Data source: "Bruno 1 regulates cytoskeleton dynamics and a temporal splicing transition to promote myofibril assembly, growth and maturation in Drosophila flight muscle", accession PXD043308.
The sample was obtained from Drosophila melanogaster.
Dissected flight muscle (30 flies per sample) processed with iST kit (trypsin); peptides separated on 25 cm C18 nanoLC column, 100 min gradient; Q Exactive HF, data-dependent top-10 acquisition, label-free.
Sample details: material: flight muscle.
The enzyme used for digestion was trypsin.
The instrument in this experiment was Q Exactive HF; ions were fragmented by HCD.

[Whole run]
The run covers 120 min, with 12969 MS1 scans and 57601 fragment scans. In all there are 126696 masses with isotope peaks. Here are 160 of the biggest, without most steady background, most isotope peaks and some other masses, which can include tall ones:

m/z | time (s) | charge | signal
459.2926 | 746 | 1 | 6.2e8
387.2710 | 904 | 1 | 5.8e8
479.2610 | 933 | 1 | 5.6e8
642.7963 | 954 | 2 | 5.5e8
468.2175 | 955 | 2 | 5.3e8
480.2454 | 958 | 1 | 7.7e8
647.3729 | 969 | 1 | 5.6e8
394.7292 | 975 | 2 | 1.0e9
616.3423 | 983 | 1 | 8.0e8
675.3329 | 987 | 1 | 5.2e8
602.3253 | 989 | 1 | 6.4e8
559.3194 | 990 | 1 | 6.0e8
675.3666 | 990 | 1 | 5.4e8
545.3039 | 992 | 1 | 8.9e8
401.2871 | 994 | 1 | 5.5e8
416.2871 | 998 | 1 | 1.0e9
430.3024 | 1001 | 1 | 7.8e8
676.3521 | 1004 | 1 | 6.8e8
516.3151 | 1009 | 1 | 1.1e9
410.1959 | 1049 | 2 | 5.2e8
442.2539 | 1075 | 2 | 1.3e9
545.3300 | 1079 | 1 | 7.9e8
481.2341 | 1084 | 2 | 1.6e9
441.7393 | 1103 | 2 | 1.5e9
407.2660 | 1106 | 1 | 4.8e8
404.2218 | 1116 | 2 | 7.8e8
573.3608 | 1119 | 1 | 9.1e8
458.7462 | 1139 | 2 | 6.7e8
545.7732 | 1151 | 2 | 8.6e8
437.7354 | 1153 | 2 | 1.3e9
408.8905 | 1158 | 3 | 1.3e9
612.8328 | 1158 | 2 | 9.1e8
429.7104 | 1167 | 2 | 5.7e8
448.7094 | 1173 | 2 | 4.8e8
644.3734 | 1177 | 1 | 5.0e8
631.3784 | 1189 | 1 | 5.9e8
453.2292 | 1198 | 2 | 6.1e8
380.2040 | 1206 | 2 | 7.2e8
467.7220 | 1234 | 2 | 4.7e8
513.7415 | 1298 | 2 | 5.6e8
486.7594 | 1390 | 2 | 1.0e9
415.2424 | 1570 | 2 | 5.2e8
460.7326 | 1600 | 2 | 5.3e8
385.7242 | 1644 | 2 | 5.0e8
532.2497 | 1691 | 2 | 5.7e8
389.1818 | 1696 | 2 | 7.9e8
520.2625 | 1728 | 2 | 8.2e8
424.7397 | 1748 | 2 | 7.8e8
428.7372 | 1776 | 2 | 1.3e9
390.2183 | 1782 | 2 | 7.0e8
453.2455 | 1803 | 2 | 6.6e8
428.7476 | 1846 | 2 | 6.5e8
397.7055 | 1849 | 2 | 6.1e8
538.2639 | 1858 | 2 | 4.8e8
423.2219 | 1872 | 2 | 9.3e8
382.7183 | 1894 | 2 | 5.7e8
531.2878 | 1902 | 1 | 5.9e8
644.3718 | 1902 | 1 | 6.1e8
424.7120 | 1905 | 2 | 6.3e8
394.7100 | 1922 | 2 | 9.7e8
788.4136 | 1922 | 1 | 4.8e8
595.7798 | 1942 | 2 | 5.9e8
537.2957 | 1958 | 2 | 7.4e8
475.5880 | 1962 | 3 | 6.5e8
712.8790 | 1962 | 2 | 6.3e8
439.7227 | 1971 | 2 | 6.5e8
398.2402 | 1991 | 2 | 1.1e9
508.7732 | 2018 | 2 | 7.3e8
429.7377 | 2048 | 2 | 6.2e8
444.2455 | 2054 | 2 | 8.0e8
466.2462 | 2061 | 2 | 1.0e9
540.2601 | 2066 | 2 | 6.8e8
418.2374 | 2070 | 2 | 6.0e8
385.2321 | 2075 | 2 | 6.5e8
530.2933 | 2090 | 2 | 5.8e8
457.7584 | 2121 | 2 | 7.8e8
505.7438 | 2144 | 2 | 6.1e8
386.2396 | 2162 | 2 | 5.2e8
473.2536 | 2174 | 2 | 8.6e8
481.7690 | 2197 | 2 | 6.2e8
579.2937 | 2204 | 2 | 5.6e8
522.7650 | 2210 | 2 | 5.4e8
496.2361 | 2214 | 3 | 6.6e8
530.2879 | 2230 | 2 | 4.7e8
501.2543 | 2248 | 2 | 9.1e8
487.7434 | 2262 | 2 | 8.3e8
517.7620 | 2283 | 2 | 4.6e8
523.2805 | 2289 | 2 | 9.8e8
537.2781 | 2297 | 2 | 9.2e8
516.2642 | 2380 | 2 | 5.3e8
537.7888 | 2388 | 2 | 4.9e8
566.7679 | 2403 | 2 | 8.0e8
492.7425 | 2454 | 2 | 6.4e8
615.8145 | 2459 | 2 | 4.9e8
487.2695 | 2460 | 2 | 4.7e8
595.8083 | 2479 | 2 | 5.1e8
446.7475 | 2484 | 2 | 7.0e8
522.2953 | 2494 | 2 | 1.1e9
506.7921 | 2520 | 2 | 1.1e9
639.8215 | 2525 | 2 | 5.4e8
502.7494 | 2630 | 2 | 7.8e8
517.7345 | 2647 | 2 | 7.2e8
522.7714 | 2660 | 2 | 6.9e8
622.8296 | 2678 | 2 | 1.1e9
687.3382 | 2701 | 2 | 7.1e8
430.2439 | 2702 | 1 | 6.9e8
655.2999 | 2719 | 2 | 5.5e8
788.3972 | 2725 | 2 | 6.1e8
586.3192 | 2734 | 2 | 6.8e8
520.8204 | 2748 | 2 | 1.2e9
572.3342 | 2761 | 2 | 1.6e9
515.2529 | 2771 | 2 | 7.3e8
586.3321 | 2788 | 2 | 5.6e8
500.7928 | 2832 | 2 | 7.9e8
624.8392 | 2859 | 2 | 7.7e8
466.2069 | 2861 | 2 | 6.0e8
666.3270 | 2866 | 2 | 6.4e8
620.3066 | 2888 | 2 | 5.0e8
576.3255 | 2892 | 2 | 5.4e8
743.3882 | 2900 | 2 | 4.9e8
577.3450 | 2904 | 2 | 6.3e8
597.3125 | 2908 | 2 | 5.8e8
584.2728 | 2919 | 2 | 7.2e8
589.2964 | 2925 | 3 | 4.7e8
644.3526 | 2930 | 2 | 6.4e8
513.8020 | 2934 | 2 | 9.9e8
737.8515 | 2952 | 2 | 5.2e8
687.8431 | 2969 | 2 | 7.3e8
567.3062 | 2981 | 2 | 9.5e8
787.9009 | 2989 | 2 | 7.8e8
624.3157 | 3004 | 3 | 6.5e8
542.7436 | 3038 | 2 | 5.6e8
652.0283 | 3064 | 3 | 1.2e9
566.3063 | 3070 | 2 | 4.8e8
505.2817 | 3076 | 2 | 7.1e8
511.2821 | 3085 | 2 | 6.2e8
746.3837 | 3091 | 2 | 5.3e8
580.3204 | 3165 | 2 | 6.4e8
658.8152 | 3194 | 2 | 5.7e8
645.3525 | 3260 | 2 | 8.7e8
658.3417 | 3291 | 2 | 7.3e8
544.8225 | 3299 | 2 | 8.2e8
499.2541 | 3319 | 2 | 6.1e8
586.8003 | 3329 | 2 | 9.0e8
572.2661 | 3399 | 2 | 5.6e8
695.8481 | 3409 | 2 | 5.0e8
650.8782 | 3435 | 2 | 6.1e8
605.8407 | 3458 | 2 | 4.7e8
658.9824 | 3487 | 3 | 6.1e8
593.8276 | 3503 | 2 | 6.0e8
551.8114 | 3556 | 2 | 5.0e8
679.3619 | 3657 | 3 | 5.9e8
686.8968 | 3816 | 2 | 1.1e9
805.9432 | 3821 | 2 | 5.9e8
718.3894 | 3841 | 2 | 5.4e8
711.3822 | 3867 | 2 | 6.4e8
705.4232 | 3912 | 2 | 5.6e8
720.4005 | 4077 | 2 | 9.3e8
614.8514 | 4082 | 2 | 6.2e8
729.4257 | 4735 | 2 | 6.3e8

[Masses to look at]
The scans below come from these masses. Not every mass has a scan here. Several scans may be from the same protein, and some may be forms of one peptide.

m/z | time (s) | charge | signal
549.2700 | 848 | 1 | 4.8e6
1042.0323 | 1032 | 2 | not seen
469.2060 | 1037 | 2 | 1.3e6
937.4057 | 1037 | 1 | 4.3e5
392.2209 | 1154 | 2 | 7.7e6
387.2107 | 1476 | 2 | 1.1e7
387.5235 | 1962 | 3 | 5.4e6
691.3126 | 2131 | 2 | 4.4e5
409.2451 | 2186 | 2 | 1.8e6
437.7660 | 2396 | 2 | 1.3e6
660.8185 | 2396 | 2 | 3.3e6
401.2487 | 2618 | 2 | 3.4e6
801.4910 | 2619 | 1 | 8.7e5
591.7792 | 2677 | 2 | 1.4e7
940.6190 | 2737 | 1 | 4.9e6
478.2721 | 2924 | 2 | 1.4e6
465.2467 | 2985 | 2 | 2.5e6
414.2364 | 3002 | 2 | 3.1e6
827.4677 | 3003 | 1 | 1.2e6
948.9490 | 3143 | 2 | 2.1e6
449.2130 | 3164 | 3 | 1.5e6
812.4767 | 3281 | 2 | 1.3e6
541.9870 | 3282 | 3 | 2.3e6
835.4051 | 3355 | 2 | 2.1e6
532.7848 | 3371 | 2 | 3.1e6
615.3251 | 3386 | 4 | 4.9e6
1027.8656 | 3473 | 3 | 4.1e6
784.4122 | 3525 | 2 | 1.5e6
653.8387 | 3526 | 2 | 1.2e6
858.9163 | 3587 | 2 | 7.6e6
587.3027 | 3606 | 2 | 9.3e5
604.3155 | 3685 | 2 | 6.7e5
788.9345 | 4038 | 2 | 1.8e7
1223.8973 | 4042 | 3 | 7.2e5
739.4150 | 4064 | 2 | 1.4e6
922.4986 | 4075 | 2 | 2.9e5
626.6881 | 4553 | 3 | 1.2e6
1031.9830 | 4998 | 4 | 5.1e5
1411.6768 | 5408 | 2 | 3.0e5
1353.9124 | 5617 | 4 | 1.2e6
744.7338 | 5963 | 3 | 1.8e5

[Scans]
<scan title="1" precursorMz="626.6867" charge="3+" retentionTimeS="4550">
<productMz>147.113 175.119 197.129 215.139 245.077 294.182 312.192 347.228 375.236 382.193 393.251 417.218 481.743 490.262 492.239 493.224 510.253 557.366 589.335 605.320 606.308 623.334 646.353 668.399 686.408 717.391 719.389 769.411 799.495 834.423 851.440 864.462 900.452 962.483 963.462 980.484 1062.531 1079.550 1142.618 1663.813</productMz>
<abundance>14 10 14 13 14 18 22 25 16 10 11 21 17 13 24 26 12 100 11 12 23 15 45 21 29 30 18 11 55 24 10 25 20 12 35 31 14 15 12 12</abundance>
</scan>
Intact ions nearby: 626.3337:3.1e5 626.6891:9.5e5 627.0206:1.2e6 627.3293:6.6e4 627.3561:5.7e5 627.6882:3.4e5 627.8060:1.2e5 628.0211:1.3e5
Possible identities:
  QIMHIIDEVLEPLTVK, probability 0.99
Fragment matches:
y1: 147.11
int(LT-H2O): 197.13
int(LT): 215.14
int(DE): 245.08
int(PLT-H2O): 294.18
int(PLT): 312.19
y3: 347.23
int(IMH): 382.19
b7-H2O²⁺: 417.22
b8-H2O²⁺: 481.74
b4-H2O: 492.24
b4-NH3: 493.22
b4: 510.25
y5: 557.37
b5-H2O: 605.32
b5-NH3: 606.31
b5: 623.33
y6-H2O: 668.40
y6: 686.41
b6-NH3: 719.39
y7: 799.50
b7-NH3: 834.42
b7: 851.44
b8-H2O: 962.48
b8-NH3: 963.46
b8: 980.48
b9-NH3: 1062.53
b9: 1079.55
y10: 1142.62
Probable second peptide in the scan: LPGISETAMIFAGVDVTR (3+), giving y1 175.12, y3 375.24, y4 490.26, y6 646.35, y7 717.39, b8 769.41, y8 864.46, b9 900.45

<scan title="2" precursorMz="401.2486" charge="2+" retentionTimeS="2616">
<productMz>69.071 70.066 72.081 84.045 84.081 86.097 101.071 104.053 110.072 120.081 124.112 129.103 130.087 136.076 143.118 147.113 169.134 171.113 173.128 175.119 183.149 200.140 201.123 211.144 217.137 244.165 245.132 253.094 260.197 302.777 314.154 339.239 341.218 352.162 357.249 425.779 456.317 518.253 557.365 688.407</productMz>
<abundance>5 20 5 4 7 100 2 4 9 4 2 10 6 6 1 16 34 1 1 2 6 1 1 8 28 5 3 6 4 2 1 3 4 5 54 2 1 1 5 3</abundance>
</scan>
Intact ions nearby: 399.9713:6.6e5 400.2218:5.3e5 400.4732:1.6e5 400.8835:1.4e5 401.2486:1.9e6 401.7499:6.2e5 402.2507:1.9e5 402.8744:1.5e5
Possible identities:
  IMTVPLK, probability 0.99
Fragment matches:
imm P: 70.07
imm V: 72.08
imm K-NH3: 84.08
imm L/I: 86.10
imm M: 104.05
y1-H2O: 129.10
y1-NH3: 130.09
y1: 147.11
int(TV-CO): 173.13
int(PL-CO): 183.15
int(TV): 201.12
int(PL): 211.14
a2: 217.14
b2: 245.13
y2: 260.20
y3-H2O: 339.24
y3: 357.25
y4: 456.32
y5: 557.37
y6: 688.41

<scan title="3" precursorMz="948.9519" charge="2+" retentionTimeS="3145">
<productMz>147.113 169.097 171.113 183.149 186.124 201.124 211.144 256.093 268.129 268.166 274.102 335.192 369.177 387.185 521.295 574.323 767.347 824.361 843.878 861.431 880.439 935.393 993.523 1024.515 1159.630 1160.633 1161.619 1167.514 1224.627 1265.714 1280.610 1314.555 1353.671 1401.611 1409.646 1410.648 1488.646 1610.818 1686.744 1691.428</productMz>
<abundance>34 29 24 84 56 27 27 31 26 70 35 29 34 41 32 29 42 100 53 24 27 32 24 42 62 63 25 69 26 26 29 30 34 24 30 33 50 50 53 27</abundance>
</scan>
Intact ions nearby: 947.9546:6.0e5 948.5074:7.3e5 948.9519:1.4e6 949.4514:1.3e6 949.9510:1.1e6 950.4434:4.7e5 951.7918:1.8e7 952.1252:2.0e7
Possible identities:
  PLPTSSFSQQGPTC(cam)FDK, probability 0.90
Fragment matches:
y1: 147.11
a2: 183.15
b2: 211.14
y6: 767.35
y7: 824.36
y15²⁺: 843.88
y8-NH3: 935.39
y10: 1167.51
y12: 1401.61
y13: 1488.65
y15: 1686.74

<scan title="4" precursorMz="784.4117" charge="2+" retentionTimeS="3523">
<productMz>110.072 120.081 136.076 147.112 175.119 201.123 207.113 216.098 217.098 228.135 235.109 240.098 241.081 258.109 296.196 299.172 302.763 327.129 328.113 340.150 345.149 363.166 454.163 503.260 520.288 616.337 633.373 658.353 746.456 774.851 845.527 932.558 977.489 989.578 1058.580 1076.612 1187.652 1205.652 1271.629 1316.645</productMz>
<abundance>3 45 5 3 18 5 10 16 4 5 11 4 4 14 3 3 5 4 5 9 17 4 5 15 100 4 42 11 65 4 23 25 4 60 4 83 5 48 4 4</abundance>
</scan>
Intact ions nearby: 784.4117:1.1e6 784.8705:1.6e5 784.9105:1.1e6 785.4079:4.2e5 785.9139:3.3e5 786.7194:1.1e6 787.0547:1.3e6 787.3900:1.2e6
Possible identities:
  FSQESGSVILPTFR, probability 0.99
Fragment matches:
imm F: 120.08
y1: 175.12
a2: 207.11
int(SQ): 216.10
b2-H2O: 217.10
b2: 235.11
int(QE-H2O): 240.10
int(QE): 258.11
b3: 363.17
y4-NH3: 503.26
y4: 520.29
y5: 633.37
y12-H2O²⁺: 658.35
y6: 746.46
y7: 845.53
y8: 932.56
y9: 989.58
y10: 1076.61
y11-H2O: 1187.65
y11: 1205.65

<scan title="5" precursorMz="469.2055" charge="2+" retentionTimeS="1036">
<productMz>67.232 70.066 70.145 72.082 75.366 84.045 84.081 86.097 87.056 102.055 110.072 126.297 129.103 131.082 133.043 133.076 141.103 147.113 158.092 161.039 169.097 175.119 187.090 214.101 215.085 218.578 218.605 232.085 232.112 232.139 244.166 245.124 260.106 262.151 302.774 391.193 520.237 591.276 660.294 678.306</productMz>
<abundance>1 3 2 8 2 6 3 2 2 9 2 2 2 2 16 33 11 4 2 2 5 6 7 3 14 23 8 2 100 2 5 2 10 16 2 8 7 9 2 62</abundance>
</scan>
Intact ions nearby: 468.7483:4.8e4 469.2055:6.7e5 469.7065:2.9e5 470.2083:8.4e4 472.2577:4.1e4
Possible identities:
  C(cam)VSAEESR, probability 0.99
Fragment matches:
imm V: 72.08
imm E-H2O: 84.05
imm E: 102.06
a1: 133.04
y1-NH3: 158.09
y1: 175.12
a2: 232.11
y2-NH3: 245.12
b2: 260.11
y2: 262.15
y3: 391.19
y4: 520.24
y5: 591.28
y6-H2O: 660.29
y6: 678.31

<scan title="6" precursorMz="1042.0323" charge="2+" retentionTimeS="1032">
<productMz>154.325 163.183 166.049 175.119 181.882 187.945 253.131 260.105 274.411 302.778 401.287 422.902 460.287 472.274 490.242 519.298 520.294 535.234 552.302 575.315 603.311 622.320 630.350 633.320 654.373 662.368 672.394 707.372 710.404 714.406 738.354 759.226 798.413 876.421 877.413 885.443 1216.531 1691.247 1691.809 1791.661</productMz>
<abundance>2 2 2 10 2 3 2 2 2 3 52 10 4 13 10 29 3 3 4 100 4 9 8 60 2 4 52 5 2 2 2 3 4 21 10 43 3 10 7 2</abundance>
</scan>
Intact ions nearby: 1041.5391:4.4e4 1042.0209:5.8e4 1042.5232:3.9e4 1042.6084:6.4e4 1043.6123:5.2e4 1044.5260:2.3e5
Possible identities: no reliable match

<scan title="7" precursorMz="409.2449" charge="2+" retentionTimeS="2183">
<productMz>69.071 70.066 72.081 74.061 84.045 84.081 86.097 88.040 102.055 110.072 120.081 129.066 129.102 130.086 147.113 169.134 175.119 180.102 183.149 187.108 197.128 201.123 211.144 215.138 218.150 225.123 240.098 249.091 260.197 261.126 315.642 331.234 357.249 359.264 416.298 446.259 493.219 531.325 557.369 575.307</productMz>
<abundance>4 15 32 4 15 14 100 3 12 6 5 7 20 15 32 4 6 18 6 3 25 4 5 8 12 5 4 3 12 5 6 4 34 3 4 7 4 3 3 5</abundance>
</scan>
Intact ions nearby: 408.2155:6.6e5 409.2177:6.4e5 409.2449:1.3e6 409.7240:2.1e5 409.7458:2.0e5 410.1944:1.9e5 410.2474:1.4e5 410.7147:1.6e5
Against scan 2, the neutral mass is about 15.99 Da heavier. The peaks in common include scan 2's y1, y2, y3 and y5. Shifted by that mass: that scan's b2 to 261.13.
Possible identities:
  IM(ox)TVPLK, probability 0.98
Fragment matches:
imm P: 70.07
imm V: 72.08
imm T: 74.06
imm K-NH3: 84.08
imm L/I: 86.10
y1-H2O: 129.10
y1-NH3: 130.09
y1: 147.11
int(PL-CO): 183.15
b2-CH4SO: 197.13
int(TV): 201.12
int(PL): 211.14
int(M(ox)T): 249.09
y2: 260.20
b2: 261.13
y3: 357.25
y5: 557.37

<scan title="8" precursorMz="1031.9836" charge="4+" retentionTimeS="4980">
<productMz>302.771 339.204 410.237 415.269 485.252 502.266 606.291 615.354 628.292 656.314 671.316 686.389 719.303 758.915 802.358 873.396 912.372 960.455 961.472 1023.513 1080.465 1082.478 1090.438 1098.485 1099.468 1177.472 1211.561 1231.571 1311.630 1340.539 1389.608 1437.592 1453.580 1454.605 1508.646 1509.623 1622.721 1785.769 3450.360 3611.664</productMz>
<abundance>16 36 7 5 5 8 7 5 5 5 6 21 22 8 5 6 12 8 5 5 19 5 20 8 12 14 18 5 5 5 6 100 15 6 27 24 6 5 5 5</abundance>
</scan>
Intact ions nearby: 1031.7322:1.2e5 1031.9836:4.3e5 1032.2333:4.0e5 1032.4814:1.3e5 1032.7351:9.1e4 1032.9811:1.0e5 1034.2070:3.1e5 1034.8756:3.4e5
Possible identities: unidentified

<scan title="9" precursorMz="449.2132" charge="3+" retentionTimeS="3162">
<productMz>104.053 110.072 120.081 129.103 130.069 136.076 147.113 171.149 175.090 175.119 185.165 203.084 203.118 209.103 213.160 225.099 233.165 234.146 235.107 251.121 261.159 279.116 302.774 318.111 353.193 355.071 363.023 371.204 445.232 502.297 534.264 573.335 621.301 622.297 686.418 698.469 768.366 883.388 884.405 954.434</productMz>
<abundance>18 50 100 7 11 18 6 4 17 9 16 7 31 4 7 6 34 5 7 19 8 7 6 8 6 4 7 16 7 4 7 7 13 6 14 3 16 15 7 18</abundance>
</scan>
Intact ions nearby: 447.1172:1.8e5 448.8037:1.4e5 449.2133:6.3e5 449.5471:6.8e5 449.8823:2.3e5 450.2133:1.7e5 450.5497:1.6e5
Possible identities:
  LFMADFSYHSK, probability 0.99
Fragment matches:
imm M: 104.05
imm H: 110.07
imm F: 120.08
y1-H2O: 129.10
imm Y: 136.08
y1: 147.11
int(MA-CO): 175.09
int(MA): 203.08
int(HS): 225.10
a2: 233.17
y2: 234.15
int(FS): 235.11
int(FM-CO): 251.12
b2: 261.16
int(FM): 279.12
int(MAD): 318.11
y3-H2O: 353.19
y3: 371.20
b4-H2O: 445.23
y4: 534.26
y5: 621.30
y6: 768.37
y7: 883.39
y8: 954.43

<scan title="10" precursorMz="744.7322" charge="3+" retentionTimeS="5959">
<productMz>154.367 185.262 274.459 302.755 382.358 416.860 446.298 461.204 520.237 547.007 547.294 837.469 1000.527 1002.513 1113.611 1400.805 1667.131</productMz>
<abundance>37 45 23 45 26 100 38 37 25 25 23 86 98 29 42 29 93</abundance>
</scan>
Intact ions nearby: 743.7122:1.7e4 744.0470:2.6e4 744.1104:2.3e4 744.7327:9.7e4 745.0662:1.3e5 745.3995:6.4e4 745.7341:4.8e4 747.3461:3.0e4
Possible identities:
  QTTFLSGLGDVLYDYLSIVK, probability 0.60
  anything else, probability 0.40
Fragment matches:
y4: 446.30
b4-NH3: 461.20
y7: 837.47
y8: 1000.53
y9: 1113.61

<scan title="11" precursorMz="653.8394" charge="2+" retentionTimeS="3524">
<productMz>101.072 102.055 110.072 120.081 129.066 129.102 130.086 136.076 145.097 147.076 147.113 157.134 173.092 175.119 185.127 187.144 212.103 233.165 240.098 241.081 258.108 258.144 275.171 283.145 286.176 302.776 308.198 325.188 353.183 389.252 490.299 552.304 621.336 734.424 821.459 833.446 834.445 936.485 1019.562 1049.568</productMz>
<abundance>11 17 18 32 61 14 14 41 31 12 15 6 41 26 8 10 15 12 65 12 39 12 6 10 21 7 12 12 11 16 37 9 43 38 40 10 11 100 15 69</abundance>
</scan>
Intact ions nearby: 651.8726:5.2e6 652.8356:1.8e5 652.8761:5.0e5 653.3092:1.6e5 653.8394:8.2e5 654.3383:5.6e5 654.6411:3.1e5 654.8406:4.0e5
Possible identities: no peptide assigned

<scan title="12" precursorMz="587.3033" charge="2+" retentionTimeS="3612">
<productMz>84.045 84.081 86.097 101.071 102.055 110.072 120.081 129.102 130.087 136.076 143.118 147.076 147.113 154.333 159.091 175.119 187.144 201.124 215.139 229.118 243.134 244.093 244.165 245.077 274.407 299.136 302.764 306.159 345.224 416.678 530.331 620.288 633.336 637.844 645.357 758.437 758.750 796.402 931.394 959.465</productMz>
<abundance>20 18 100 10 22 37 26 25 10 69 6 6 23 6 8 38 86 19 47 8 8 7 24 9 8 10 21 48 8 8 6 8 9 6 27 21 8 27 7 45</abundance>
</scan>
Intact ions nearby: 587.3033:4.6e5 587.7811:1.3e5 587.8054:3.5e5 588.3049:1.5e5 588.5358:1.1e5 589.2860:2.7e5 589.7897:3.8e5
Possible identities:
  TLYYVLDMR, probability 0.99
Fragment matches:
imm L/I: 86.10
imm Y: 136.08
y1: 175.12
a2: 187.14
int(LD-CO): 201.12
b2: 215.14
int(LD): 229.12
y2: 306.16
y5: 633.34
y6: 796.40
y7: 959.47

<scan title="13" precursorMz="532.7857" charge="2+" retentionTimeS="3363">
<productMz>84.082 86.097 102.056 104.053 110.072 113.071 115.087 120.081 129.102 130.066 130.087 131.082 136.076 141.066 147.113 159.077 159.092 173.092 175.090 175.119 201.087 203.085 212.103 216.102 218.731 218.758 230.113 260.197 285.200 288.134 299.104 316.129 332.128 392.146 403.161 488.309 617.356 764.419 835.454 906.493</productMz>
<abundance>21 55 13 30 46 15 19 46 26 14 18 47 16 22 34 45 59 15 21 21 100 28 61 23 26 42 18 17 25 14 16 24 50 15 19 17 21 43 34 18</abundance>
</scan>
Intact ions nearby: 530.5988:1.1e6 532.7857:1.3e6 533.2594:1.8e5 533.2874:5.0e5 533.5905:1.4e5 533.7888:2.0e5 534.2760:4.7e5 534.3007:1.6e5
Possible identities:
  ASAAFEDLLK, probability 0.99
Fragment matches:
imm K-NH3: 84.08
imm L/I: 86.10
imm E: 102.06
imm F: 120.08
y1-H2O: 129.10
y1-NH3: 130.09
a2: 131.08
b2-H2O: 141.07
y1: 147.11
b2: 159.08
b3-H2O: 212.10
b3: 230.11
y2: 260.20
int(FED): 392.15
y4: 488.31
y5: 617.36
y6: 764.42
y7: 835.45
y8: 906.49

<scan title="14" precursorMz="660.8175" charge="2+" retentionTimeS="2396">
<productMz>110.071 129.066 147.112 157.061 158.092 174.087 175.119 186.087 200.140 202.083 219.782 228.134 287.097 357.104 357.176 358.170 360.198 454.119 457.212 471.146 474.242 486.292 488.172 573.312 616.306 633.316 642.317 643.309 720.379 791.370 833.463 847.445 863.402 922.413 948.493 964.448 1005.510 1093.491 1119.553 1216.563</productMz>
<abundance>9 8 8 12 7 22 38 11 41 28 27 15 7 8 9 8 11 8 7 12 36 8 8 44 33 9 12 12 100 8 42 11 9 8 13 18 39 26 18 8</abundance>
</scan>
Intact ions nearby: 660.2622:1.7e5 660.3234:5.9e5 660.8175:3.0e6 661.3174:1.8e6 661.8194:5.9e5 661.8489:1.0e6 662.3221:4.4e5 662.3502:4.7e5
Possible identities:
  NSNGDIFVNNAR, probability 0.99
Fragment matches:
y1-NH3: 158.09
a2: 174.09
y1: 175.12
int(NA): 186.09
b2: 202.08
int(NGD): 287.10
y3: 360.20
y4-NH3: 457.21
b5-NH3: 471.15
y4: 474.24
b5: 488.17
y5: 573.31
y6: 720.38
y7: 833.46
y8: 948.49
y9: 1005.51
y10: 1119.55

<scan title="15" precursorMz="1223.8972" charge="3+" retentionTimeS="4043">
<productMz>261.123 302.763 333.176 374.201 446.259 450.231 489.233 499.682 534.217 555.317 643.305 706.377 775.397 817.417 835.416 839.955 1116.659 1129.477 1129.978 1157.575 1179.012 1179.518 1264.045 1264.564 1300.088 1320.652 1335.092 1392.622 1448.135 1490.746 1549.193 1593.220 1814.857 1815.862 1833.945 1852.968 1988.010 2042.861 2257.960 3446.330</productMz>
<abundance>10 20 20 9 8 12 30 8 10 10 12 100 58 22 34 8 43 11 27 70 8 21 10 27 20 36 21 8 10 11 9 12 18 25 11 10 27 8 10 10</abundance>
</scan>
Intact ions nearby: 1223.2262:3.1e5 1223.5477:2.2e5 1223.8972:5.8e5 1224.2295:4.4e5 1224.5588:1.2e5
Possible identities:
  LENQSALQDAAGLVSGAGNDSHC(cam)YC(cam)TIEPYIDAK with an M+2 precursor, probability 0.85
  anything else, probability 0.15
Fragment matches:
y3: 333.18
y4: 446.26
int(PYID): 489.23
b6: 643.31
y6: 706.38
y7-H2O: 817.42
y7: 835.42
y20²⁺: 1129.48
y20²⁺ 13C: 1129.98
y21²⁺: 1179.01
y21²⁺ 13C: 1179.52
y23²⁺: 1264.05
y25²⁺: 1335.09
y26²⁺: 1392.62
y27-NH3²⁺: 1448.14
y17: 2042.86
y20: 2257.96

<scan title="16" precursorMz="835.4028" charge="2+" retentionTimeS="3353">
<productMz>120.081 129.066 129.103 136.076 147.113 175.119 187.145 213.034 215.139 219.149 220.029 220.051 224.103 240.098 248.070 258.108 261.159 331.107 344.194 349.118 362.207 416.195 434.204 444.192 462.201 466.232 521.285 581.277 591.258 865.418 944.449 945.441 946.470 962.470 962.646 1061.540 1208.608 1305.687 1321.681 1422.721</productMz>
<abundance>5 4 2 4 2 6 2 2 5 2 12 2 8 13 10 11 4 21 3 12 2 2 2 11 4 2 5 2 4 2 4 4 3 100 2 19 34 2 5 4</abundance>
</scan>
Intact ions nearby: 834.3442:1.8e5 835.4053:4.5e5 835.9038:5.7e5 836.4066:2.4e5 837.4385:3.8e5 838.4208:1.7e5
Possible identities:
  SC(cam)TIFVPTNEAFQR, probability 0.99
Fragment matches:
imm F: 120.08
y1: 175.12
int(TI-CO): 187.15
int(TI): 215.14
b2: 248.07
int(IF): 261.16
b3-H2O: 331.11
int(FVP): 344.19
b3: 349.12
int(TIF): 362.21
a4: 434.20
b4-H2O: 444.19
b4: 462.20
y4: 521.29
b5-H2O: 591.26
y7: 865.42
y8-NH3: 945.44
y8: 962.47
y9: 1061.54
y10: 1208.61
y11: 1321.68

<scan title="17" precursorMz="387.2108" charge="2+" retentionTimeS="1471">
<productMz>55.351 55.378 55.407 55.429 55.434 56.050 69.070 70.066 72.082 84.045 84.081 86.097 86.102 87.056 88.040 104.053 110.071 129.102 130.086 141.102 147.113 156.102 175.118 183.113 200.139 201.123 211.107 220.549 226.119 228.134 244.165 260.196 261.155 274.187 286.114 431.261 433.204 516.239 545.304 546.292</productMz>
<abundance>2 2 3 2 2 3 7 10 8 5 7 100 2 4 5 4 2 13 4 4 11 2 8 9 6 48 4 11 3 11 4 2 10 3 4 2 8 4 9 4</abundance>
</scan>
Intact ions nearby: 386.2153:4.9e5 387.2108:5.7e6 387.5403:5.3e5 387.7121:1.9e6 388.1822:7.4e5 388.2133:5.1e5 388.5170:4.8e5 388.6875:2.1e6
Possible identities:
  INLGDNK, probability 0.70
  anything else, probability 0.30
Fragment matches:
imm K-NH3: 84.08
imm L/I: 86.10
imm N: 87.06
imm D: 88.04
y1-H2O: 129.10
y1-NH3: 130.09
y1: 147.11
a2: 200.14
b2-NH3: 211.11
b2: 228.13
y2: 261.16
y4: 433.20
y5: 546.29

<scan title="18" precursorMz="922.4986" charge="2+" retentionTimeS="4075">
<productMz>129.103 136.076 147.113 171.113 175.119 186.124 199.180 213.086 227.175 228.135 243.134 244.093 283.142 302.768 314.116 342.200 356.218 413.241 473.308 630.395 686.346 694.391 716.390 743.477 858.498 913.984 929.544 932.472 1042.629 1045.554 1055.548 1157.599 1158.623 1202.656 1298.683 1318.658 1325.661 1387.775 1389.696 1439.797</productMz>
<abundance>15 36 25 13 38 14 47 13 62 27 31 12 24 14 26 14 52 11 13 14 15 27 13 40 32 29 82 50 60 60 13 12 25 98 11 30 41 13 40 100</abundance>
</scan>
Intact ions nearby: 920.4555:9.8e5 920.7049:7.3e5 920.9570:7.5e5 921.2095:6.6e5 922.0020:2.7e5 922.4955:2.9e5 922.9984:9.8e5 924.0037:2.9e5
Possible identities:
  ILEVAC(cam)IITDQDLNVK, probability 0.99
Fragment matches:
y1-H2O: 129.10
y1: 147.11
a2: 199.18
b2: 227.18
int(LEV): 342.20
b3: 356.22
int(LEVA): 413.24
y4: 473.31
b6: 686.35
y6: 716.39
p-NH3²⁺: 913.98
y8: 932.47
y9: 1045.55
y10: 1158.62
y11: 1318.66
y12: 1389.70

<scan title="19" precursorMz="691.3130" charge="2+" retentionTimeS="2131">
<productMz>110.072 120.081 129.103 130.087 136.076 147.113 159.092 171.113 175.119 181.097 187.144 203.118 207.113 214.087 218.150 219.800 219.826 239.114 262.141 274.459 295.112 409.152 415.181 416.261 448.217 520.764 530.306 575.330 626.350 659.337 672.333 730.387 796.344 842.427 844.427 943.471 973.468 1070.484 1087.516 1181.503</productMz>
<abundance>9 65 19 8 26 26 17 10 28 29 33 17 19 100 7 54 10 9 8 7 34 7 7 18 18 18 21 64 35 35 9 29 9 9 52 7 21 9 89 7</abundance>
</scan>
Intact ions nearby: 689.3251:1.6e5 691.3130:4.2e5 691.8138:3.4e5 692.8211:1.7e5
Possible identities:
  FM(ox)NENAENGALR, probability 0.99
Fragment matches:
imm F: 120.08
y1: 175.12
b2: 295.11
b3: 409.15
y4: 416.26
y5: 530.31
y6: 659.34
y7: 730.39
y8: 844.43
y9: 973.47
y10-NH3: 1070.48
y10: 1087.52

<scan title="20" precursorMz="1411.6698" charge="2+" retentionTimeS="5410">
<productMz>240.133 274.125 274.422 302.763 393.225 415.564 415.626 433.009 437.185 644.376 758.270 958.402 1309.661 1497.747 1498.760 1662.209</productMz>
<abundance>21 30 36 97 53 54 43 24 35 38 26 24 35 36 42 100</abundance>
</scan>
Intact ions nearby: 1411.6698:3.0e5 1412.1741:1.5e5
Possible identities: no peptide assigned

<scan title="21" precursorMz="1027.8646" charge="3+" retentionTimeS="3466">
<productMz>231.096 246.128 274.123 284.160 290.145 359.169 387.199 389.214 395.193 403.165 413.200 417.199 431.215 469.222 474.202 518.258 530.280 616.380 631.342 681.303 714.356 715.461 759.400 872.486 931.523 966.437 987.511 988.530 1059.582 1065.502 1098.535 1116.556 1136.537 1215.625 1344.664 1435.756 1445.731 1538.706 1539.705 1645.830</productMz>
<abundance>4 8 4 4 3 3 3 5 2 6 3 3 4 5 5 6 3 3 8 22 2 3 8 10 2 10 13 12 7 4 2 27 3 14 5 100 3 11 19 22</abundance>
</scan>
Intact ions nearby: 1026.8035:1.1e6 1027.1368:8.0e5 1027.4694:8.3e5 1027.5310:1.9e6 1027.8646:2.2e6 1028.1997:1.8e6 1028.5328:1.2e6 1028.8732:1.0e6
Possible identities:
  DGQDVLLFIDNIFRFTQAGSEVSALLGR, probability 0.60
  anything else, probability 0.40
Fragment matches:
y6: 616.38
y9: 931.52
y11: 1059.58
b10: 1116.56
y14: 1435.76
b27-NH3²⁺: 1445.73

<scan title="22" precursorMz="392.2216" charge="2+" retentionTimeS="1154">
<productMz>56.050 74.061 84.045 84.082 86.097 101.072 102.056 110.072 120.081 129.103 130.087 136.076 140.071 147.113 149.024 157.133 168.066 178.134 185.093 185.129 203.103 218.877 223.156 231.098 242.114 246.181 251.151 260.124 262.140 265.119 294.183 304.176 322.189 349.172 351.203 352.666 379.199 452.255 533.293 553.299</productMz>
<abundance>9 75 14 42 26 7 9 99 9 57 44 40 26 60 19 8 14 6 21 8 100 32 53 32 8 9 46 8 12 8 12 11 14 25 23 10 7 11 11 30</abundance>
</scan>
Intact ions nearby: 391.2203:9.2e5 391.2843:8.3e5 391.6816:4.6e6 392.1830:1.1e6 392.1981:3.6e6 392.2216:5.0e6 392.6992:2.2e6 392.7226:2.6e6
Possible identities:
  HLAISDK, probability 0.99
Fragment matches:
imm K-NH3: 84.08
imm L/I: 86.10
imm H: 110.07
y1-H2O: 129.10
y1-NH3: 130.09
y1: 147.11
a2: 223.16
b2: 251.15
y2: 262.14
b3-H2O: 304.18
b3: 322.19
y3: 349.17
y5: 533.29

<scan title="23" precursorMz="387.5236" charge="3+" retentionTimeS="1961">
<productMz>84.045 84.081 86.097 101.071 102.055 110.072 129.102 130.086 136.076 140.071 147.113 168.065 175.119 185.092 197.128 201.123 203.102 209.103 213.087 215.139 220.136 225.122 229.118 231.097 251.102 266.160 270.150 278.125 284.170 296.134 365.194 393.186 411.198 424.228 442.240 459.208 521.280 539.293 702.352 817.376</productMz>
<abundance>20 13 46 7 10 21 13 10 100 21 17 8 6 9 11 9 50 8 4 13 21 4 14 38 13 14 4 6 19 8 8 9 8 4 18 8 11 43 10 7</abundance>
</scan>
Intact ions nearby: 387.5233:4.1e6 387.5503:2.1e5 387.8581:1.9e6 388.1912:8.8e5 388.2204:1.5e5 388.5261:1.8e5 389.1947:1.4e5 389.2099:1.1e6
Possible identities:
  TELDYPSAHK, probability 0.99
Fragment matches:
imm E-H2O: 84.05
imm K-NH3: 84.08
imm L/I: 86.10
imm E: 102.06
imm H: 110.07
y1-H2O: 129.10
y1-NH3: 130.09
imm Y: 136.08
y1: 147.11
int(PS): 185.09
int(LD-CO): 201.12
a2: 203.10
int(AH): 209.10
b2-H2O: 213.09
int(LD): 229.12
b2: 231.10
y2-H2O: 266.16
y5²⁺: 270.15
int(SAH-H2O): 278.13
y2: 284.17
int(SAH): 296.13
int(PSAH): 393.19
y4-H2O: 424.23
y4: 442.24
b4: 459.21
y5-H2O: 521.28
y5: 539.29
y6: 702.35
y7: 817.38

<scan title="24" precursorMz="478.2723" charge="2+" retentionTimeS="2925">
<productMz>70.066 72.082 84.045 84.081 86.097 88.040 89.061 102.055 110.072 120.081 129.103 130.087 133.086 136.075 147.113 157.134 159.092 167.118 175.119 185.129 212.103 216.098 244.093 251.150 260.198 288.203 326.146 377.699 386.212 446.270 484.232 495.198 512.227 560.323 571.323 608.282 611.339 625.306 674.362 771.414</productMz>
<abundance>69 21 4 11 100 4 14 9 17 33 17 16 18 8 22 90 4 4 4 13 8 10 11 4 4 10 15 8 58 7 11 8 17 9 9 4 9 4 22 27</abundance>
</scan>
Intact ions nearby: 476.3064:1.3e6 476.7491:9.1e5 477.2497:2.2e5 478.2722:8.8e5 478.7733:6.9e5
Possible identities:
  ALPNNWLK, probability 0.99
Fragment matches:
imm P: 70.07
imm K-NH3: 84.08
imm L/I: 86.10
y1-H2O: 129.10
y1-NH3: 130.09
y1: 147.11
a2: 157.13
imm W: 159.09
b2-H2O: 167.12
b2: 185.13
int(PN): 212.10
y2: 260.20
int(PNN): 326.15
y6-NH3²⁺: 377.70
y6²⁺: 386.21
int(PNNW): 512.23
y4: 560.32
int(PNNWL): 625.31
y5: 674.36
y6: 771.41

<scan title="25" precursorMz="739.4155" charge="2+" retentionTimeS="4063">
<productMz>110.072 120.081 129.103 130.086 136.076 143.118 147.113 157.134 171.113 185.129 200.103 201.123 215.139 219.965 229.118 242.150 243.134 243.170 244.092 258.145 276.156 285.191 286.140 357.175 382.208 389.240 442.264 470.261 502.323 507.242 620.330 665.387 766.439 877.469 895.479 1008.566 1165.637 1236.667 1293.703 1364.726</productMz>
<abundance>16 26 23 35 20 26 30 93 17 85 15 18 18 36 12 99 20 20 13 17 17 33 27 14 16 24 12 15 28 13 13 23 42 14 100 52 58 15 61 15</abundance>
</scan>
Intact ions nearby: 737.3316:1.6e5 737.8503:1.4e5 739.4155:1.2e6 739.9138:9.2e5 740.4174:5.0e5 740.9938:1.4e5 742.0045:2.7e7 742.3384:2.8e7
Possible identities: no peptide assigned

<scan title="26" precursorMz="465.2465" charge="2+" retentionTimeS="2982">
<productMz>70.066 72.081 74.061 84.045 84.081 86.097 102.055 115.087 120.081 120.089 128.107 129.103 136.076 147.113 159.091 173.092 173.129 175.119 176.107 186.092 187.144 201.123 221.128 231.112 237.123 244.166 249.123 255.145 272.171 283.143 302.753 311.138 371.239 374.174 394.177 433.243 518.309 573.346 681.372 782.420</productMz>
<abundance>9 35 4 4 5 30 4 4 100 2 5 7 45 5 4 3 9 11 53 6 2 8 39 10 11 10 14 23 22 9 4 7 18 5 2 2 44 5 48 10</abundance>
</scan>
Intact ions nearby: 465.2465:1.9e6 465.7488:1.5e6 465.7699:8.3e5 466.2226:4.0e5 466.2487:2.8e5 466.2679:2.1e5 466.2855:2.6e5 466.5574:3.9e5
Possible identities:
  FTYFVPR, probability 0.99
Fragment matches:
imm P: 70.07
imm V: 72.08
imm T: 74.06
imm F: 120.08
imm Y: 136.08
y1: 175.12
a2: 221.13
b2-H2O: 231.11
b2: 249.12
y2-NH3: 255.15
y2: 272.17
int(YF-CO): 283.14
int(YF): 311.14
y3: 371.24
b3-H2O: 394.18
y4: 518.31
y5: 681.37
y6: 782.42

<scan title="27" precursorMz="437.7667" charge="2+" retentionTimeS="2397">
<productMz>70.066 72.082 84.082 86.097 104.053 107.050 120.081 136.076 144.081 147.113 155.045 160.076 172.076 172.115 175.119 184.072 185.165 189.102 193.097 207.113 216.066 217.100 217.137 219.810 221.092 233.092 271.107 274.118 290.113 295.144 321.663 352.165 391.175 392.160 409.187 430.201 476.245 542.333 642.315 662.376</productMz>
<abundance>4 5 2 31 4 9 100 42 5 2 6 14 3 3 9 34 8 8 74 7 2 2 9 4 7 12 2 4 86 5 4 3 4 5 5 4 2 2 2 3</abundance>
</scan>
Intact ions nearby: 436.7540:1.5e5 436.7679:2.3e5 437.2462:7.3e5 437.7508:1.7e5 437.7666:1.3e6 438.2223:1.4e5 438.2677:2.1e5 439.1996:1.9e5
Possible identities:
  IVDVSTIK, probability 0.90
Fragment matches:
imm V: 72.08
imm K-NH3: 84.08
imm L/I: 86.10
y1: 147.11
a2: 185.17
y6: 662.38

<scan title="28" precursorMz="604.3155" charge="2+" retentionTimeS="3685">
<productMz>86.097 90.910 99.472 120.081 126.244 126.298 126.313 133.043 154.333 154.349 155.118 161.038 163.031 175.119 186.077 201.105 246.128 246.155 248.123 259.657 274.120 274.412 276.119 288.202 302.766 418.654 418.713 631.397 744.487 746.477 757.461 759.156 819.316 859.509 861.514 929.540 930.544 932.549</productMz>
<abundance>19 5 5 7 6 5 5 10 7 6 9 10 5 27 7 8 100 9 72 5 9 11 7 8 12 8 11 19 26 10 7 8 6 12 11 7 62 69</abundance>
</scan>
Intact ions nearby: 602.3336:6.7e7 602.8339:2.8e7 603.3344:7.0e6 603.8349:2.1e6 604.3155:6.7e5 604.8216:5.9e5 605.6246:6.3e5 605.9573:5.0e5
Possible identities: unidentified

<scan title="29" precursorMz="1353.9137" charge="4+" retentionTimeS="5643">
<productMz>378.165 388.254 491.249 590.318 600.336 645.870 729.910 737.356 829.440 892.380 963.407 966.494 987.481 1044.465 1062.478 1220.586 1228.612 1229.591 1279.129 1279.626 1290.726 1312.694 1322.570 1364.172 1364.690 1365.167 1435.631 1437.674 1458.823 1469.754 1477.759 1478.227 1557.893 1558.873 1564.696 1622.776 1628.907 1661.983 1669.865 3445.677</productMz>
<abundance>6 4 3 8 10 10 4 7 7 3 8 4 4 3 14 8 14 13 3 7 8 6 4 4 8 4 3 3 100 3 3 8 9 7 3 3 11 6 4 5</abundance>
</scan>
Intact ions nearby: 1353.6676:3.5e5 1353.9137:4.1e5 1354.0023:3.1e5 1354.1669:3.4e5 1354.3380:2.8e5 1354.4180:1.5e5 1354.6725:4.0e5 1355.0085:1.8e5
Possible identities: unknown

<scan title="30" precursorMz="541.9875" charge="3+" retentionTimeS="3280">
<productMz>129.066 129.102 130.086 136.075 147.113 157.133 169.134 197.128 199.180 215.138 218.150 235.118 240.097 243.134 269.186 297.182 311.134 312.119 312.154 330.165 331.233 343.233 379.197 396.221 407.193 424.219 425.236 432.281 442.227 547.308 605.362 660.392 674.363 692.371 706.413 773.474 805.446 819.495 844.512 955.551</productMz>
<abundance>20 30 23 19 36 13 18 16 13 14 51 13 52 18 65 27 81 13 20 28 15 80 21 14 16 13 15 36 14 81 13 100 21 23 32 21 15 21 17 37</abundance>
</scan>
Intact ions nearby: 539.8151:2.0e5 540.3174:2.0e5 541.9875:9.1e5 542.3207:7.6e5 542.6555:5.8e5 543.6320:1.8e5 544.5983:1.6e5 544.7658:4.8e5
Possible identities:
  VAPHSSIILTYVPVK, probability 0.90
Fragment matches:
y1-H2O: 129.10
y1-NH3: 130.09
imm Y: 136.08
y1: 147.11
y3: 343.23
y5: 605.36
b7-H2O: 674.36
b7: 692.37
y6: 706.41
y7: 819.50

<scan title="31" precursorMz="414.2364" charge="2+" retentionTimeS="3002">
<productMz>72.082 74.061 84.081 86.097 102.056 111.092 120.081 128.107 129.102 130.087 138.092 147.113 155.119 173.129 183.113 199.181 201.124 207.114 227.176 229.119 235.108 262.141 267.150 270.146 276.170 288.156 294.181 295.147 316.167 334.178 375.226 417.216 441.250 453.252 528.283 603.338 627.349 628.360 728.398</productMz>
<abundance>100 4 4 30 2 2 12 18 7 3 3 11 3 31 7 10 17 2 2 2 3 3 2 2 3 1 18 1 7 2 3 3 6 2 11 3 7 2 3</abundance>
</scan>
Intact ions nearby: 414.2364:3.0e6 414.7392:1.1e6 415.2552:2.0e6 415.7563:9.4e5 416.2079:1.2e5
Possible identities:
  VTVSFFK, probability 0.99
Fragment matches:
imm V: 72.08
imm T: 74.06
imm K-NH3: 84.08
imm F: 120.08
y1-H2O: 129.10
y1-NH3: 130.09
y1: 147.11
a2: 173.13
b2-H2O: 183.11
b2: 201.12
int(SF-CO): 207.11
int(SF): 235.11
int(FF-CO): 267.15
int(TVS-H2O): 270.15
y2-H2O: 276.17
int(TVS): 288.16
y2: 294.18
int(FF): 295.15
int(VSF-H2O): 316.17
int(VSF): 334.18
y3: 441.25
y4: 528.28
y5: 627.35
y6: 728.40

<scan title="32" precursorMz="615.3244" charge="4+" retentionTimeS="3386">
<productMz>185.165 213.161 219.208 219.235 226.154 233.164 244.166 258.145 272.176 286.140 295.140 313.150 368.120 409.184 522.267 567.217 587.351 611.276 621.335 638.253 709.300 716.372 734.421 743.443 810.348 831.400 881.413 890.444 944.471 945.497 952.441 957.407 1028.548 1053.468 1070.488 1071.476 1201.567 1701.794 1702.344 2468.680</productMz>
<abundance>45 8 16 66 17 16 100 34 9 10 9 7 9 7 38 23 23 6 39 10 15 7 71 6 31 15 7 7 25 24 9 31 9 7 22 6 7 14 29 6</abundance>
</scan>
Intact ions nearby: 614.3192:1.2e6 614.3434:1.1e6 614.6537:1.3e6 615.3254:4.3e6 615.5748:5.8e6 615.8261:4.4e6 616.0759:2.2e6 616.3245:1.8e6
Possible identities:
  VIDGHVIPNTVIFTAAAQHDDPK, probability 0.90
Fragment matches:
a2: 185.17
b2: 213.16
y2-H2O: 226.15
y2: 244.17
int(IDG): 286.14
int(PNT-H2O): 295.14
int(PNT): 313.15
int(HDD): 368.12
int(DGHV): 409.18
b5: 522.27
y5: 611.28
b6: 621.34
b7: 734.42
y8: 881.41
y9: 952.44
b10-H2O: 1028.55

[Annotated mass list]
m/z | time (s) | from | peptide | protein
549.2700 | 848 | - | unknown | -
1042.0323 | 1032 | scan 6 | unknown | -
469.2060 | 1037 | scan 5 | C(cam)VSAEESR | LD08826p (Q7JW07)
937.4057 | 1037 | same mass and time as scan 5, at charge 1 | C(cam)VSAEESR | LD08826p (Q7JW07)
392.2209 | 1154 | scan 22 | HLAISDK | Fas1
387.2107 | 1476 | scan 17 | INLGDNK (uncertain) | LD08826p (Q7JW07), if the peptide is right
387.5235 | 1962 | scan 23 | TELDYPSAHK | Fas1
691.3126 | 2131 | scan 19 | FM(ox)NENAENGALR | a variant or close relative of Fas1
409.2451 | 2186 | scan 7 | IM(ox)TVPLK | LD08826p (Q7JW07)
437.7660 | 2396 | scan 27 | IVDVSTIK | CG10214
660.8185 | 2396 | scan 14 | NSNGDIFVNNAR | Fas1
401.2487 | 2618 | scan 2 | IMTVPLK | LD08826p (Q7JW07)
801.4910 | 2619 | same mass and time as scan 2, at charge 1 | IMTVPLK | LD08826p (Q7JW07)
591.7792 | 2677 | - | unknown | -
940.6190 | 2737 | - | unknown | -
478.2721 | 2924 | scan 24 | ALPNNWLK | CD98hc
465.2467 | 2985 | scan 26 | FTYFVPR | Fas1
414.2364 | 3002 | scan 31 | VTVSFFK | Fas1
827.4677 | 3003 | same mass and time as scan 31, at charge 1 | VTVSFFK | Fas1
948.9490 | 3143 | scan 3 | PLPTSSFSQQGPTC(cam)FDK | Reactive oxygen species modulator 1 (Q9VUM2)
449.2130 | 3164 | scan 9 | LFMADFSYHSK | Fas1
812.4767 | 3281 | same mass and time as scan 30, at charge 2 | VAPHSSIILTYVPVK | CD98hc
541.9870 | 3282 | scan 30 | VAPHSSIILTYVPVK | CD98hc
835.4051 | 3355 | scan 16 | SC(cam)TIFVPTNEAFQR | Fas1
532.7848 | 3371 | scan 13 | ASAAFEDLLK | Fas1
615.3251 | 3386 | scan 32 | VIDGHVIPNTVIFTAAAQHDDPK | Fas1
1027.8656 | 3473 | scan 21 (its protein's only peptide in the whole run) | DGQDVLLFIDNIFRFTQAGSEVSALLGR (uncertain) | ATPsynbetaL, if the peptide is right (rests on one peptide)
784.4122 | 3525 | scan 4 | FSQESGSVILPTFR | Fas1
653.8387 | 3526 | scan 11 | unknown | -
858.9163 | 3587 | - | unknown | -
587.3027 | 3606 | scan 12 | TLYYVLDMR | LD08826p (Q7JW07)
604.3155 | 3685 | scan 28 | unknown | -
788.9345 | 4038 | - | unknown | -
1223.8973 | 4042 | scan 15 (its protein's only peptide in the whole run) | LENQSALQDAAGLVSGAGNDSHC(cam)YC(cam)TIEPYIDAK with an M+2 precursor | Syn (rests on one peptide)
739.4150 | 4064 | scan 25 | unknown | -
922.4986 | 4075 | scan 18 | ILEVAC(cam)IITDQDLNVK | CG10214
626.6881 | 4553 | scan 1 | QIMHIIDEVLEPLTVK | Fas1
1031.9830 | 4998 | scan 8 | unknown | -
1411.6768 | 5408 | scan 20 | unknown | -
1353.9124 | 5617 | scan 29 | unknown | -
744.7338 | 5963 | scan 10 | QTTFLSGLGDVLYDYLSIVK (uncertain) | CD98hc, if the peptide is right

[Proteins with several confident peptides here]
- Scans 1, 4, 9, 13, 14, 16, 19, 22, 23, 26, 31 and 32: 12 peptides of Fasciclin-1 (Fas1, P10674) or of its close relatives.
- Scans 2, 5, 7 and 12: 3 peptides of LD08826p (Dmel\CG12935, Q7JW07). These scans cover residues 175-189 and 204-212 of its 231 residues. Scan 17 may belong here too.
- Scans 18 and 27: 2 peptides of Probable oligoribonuclease (CG10214, Q9VCI0). These scans cover residues 55-70 and 161-168 of its 211 residues.
- Scans 24 and 30: 2 peptides of alpha-glucosidase (CD98hc, A0A0B4KGE4). These scans cover residues 284-291 and 613-627 of its 629 residues. Scan 10 may belong here too.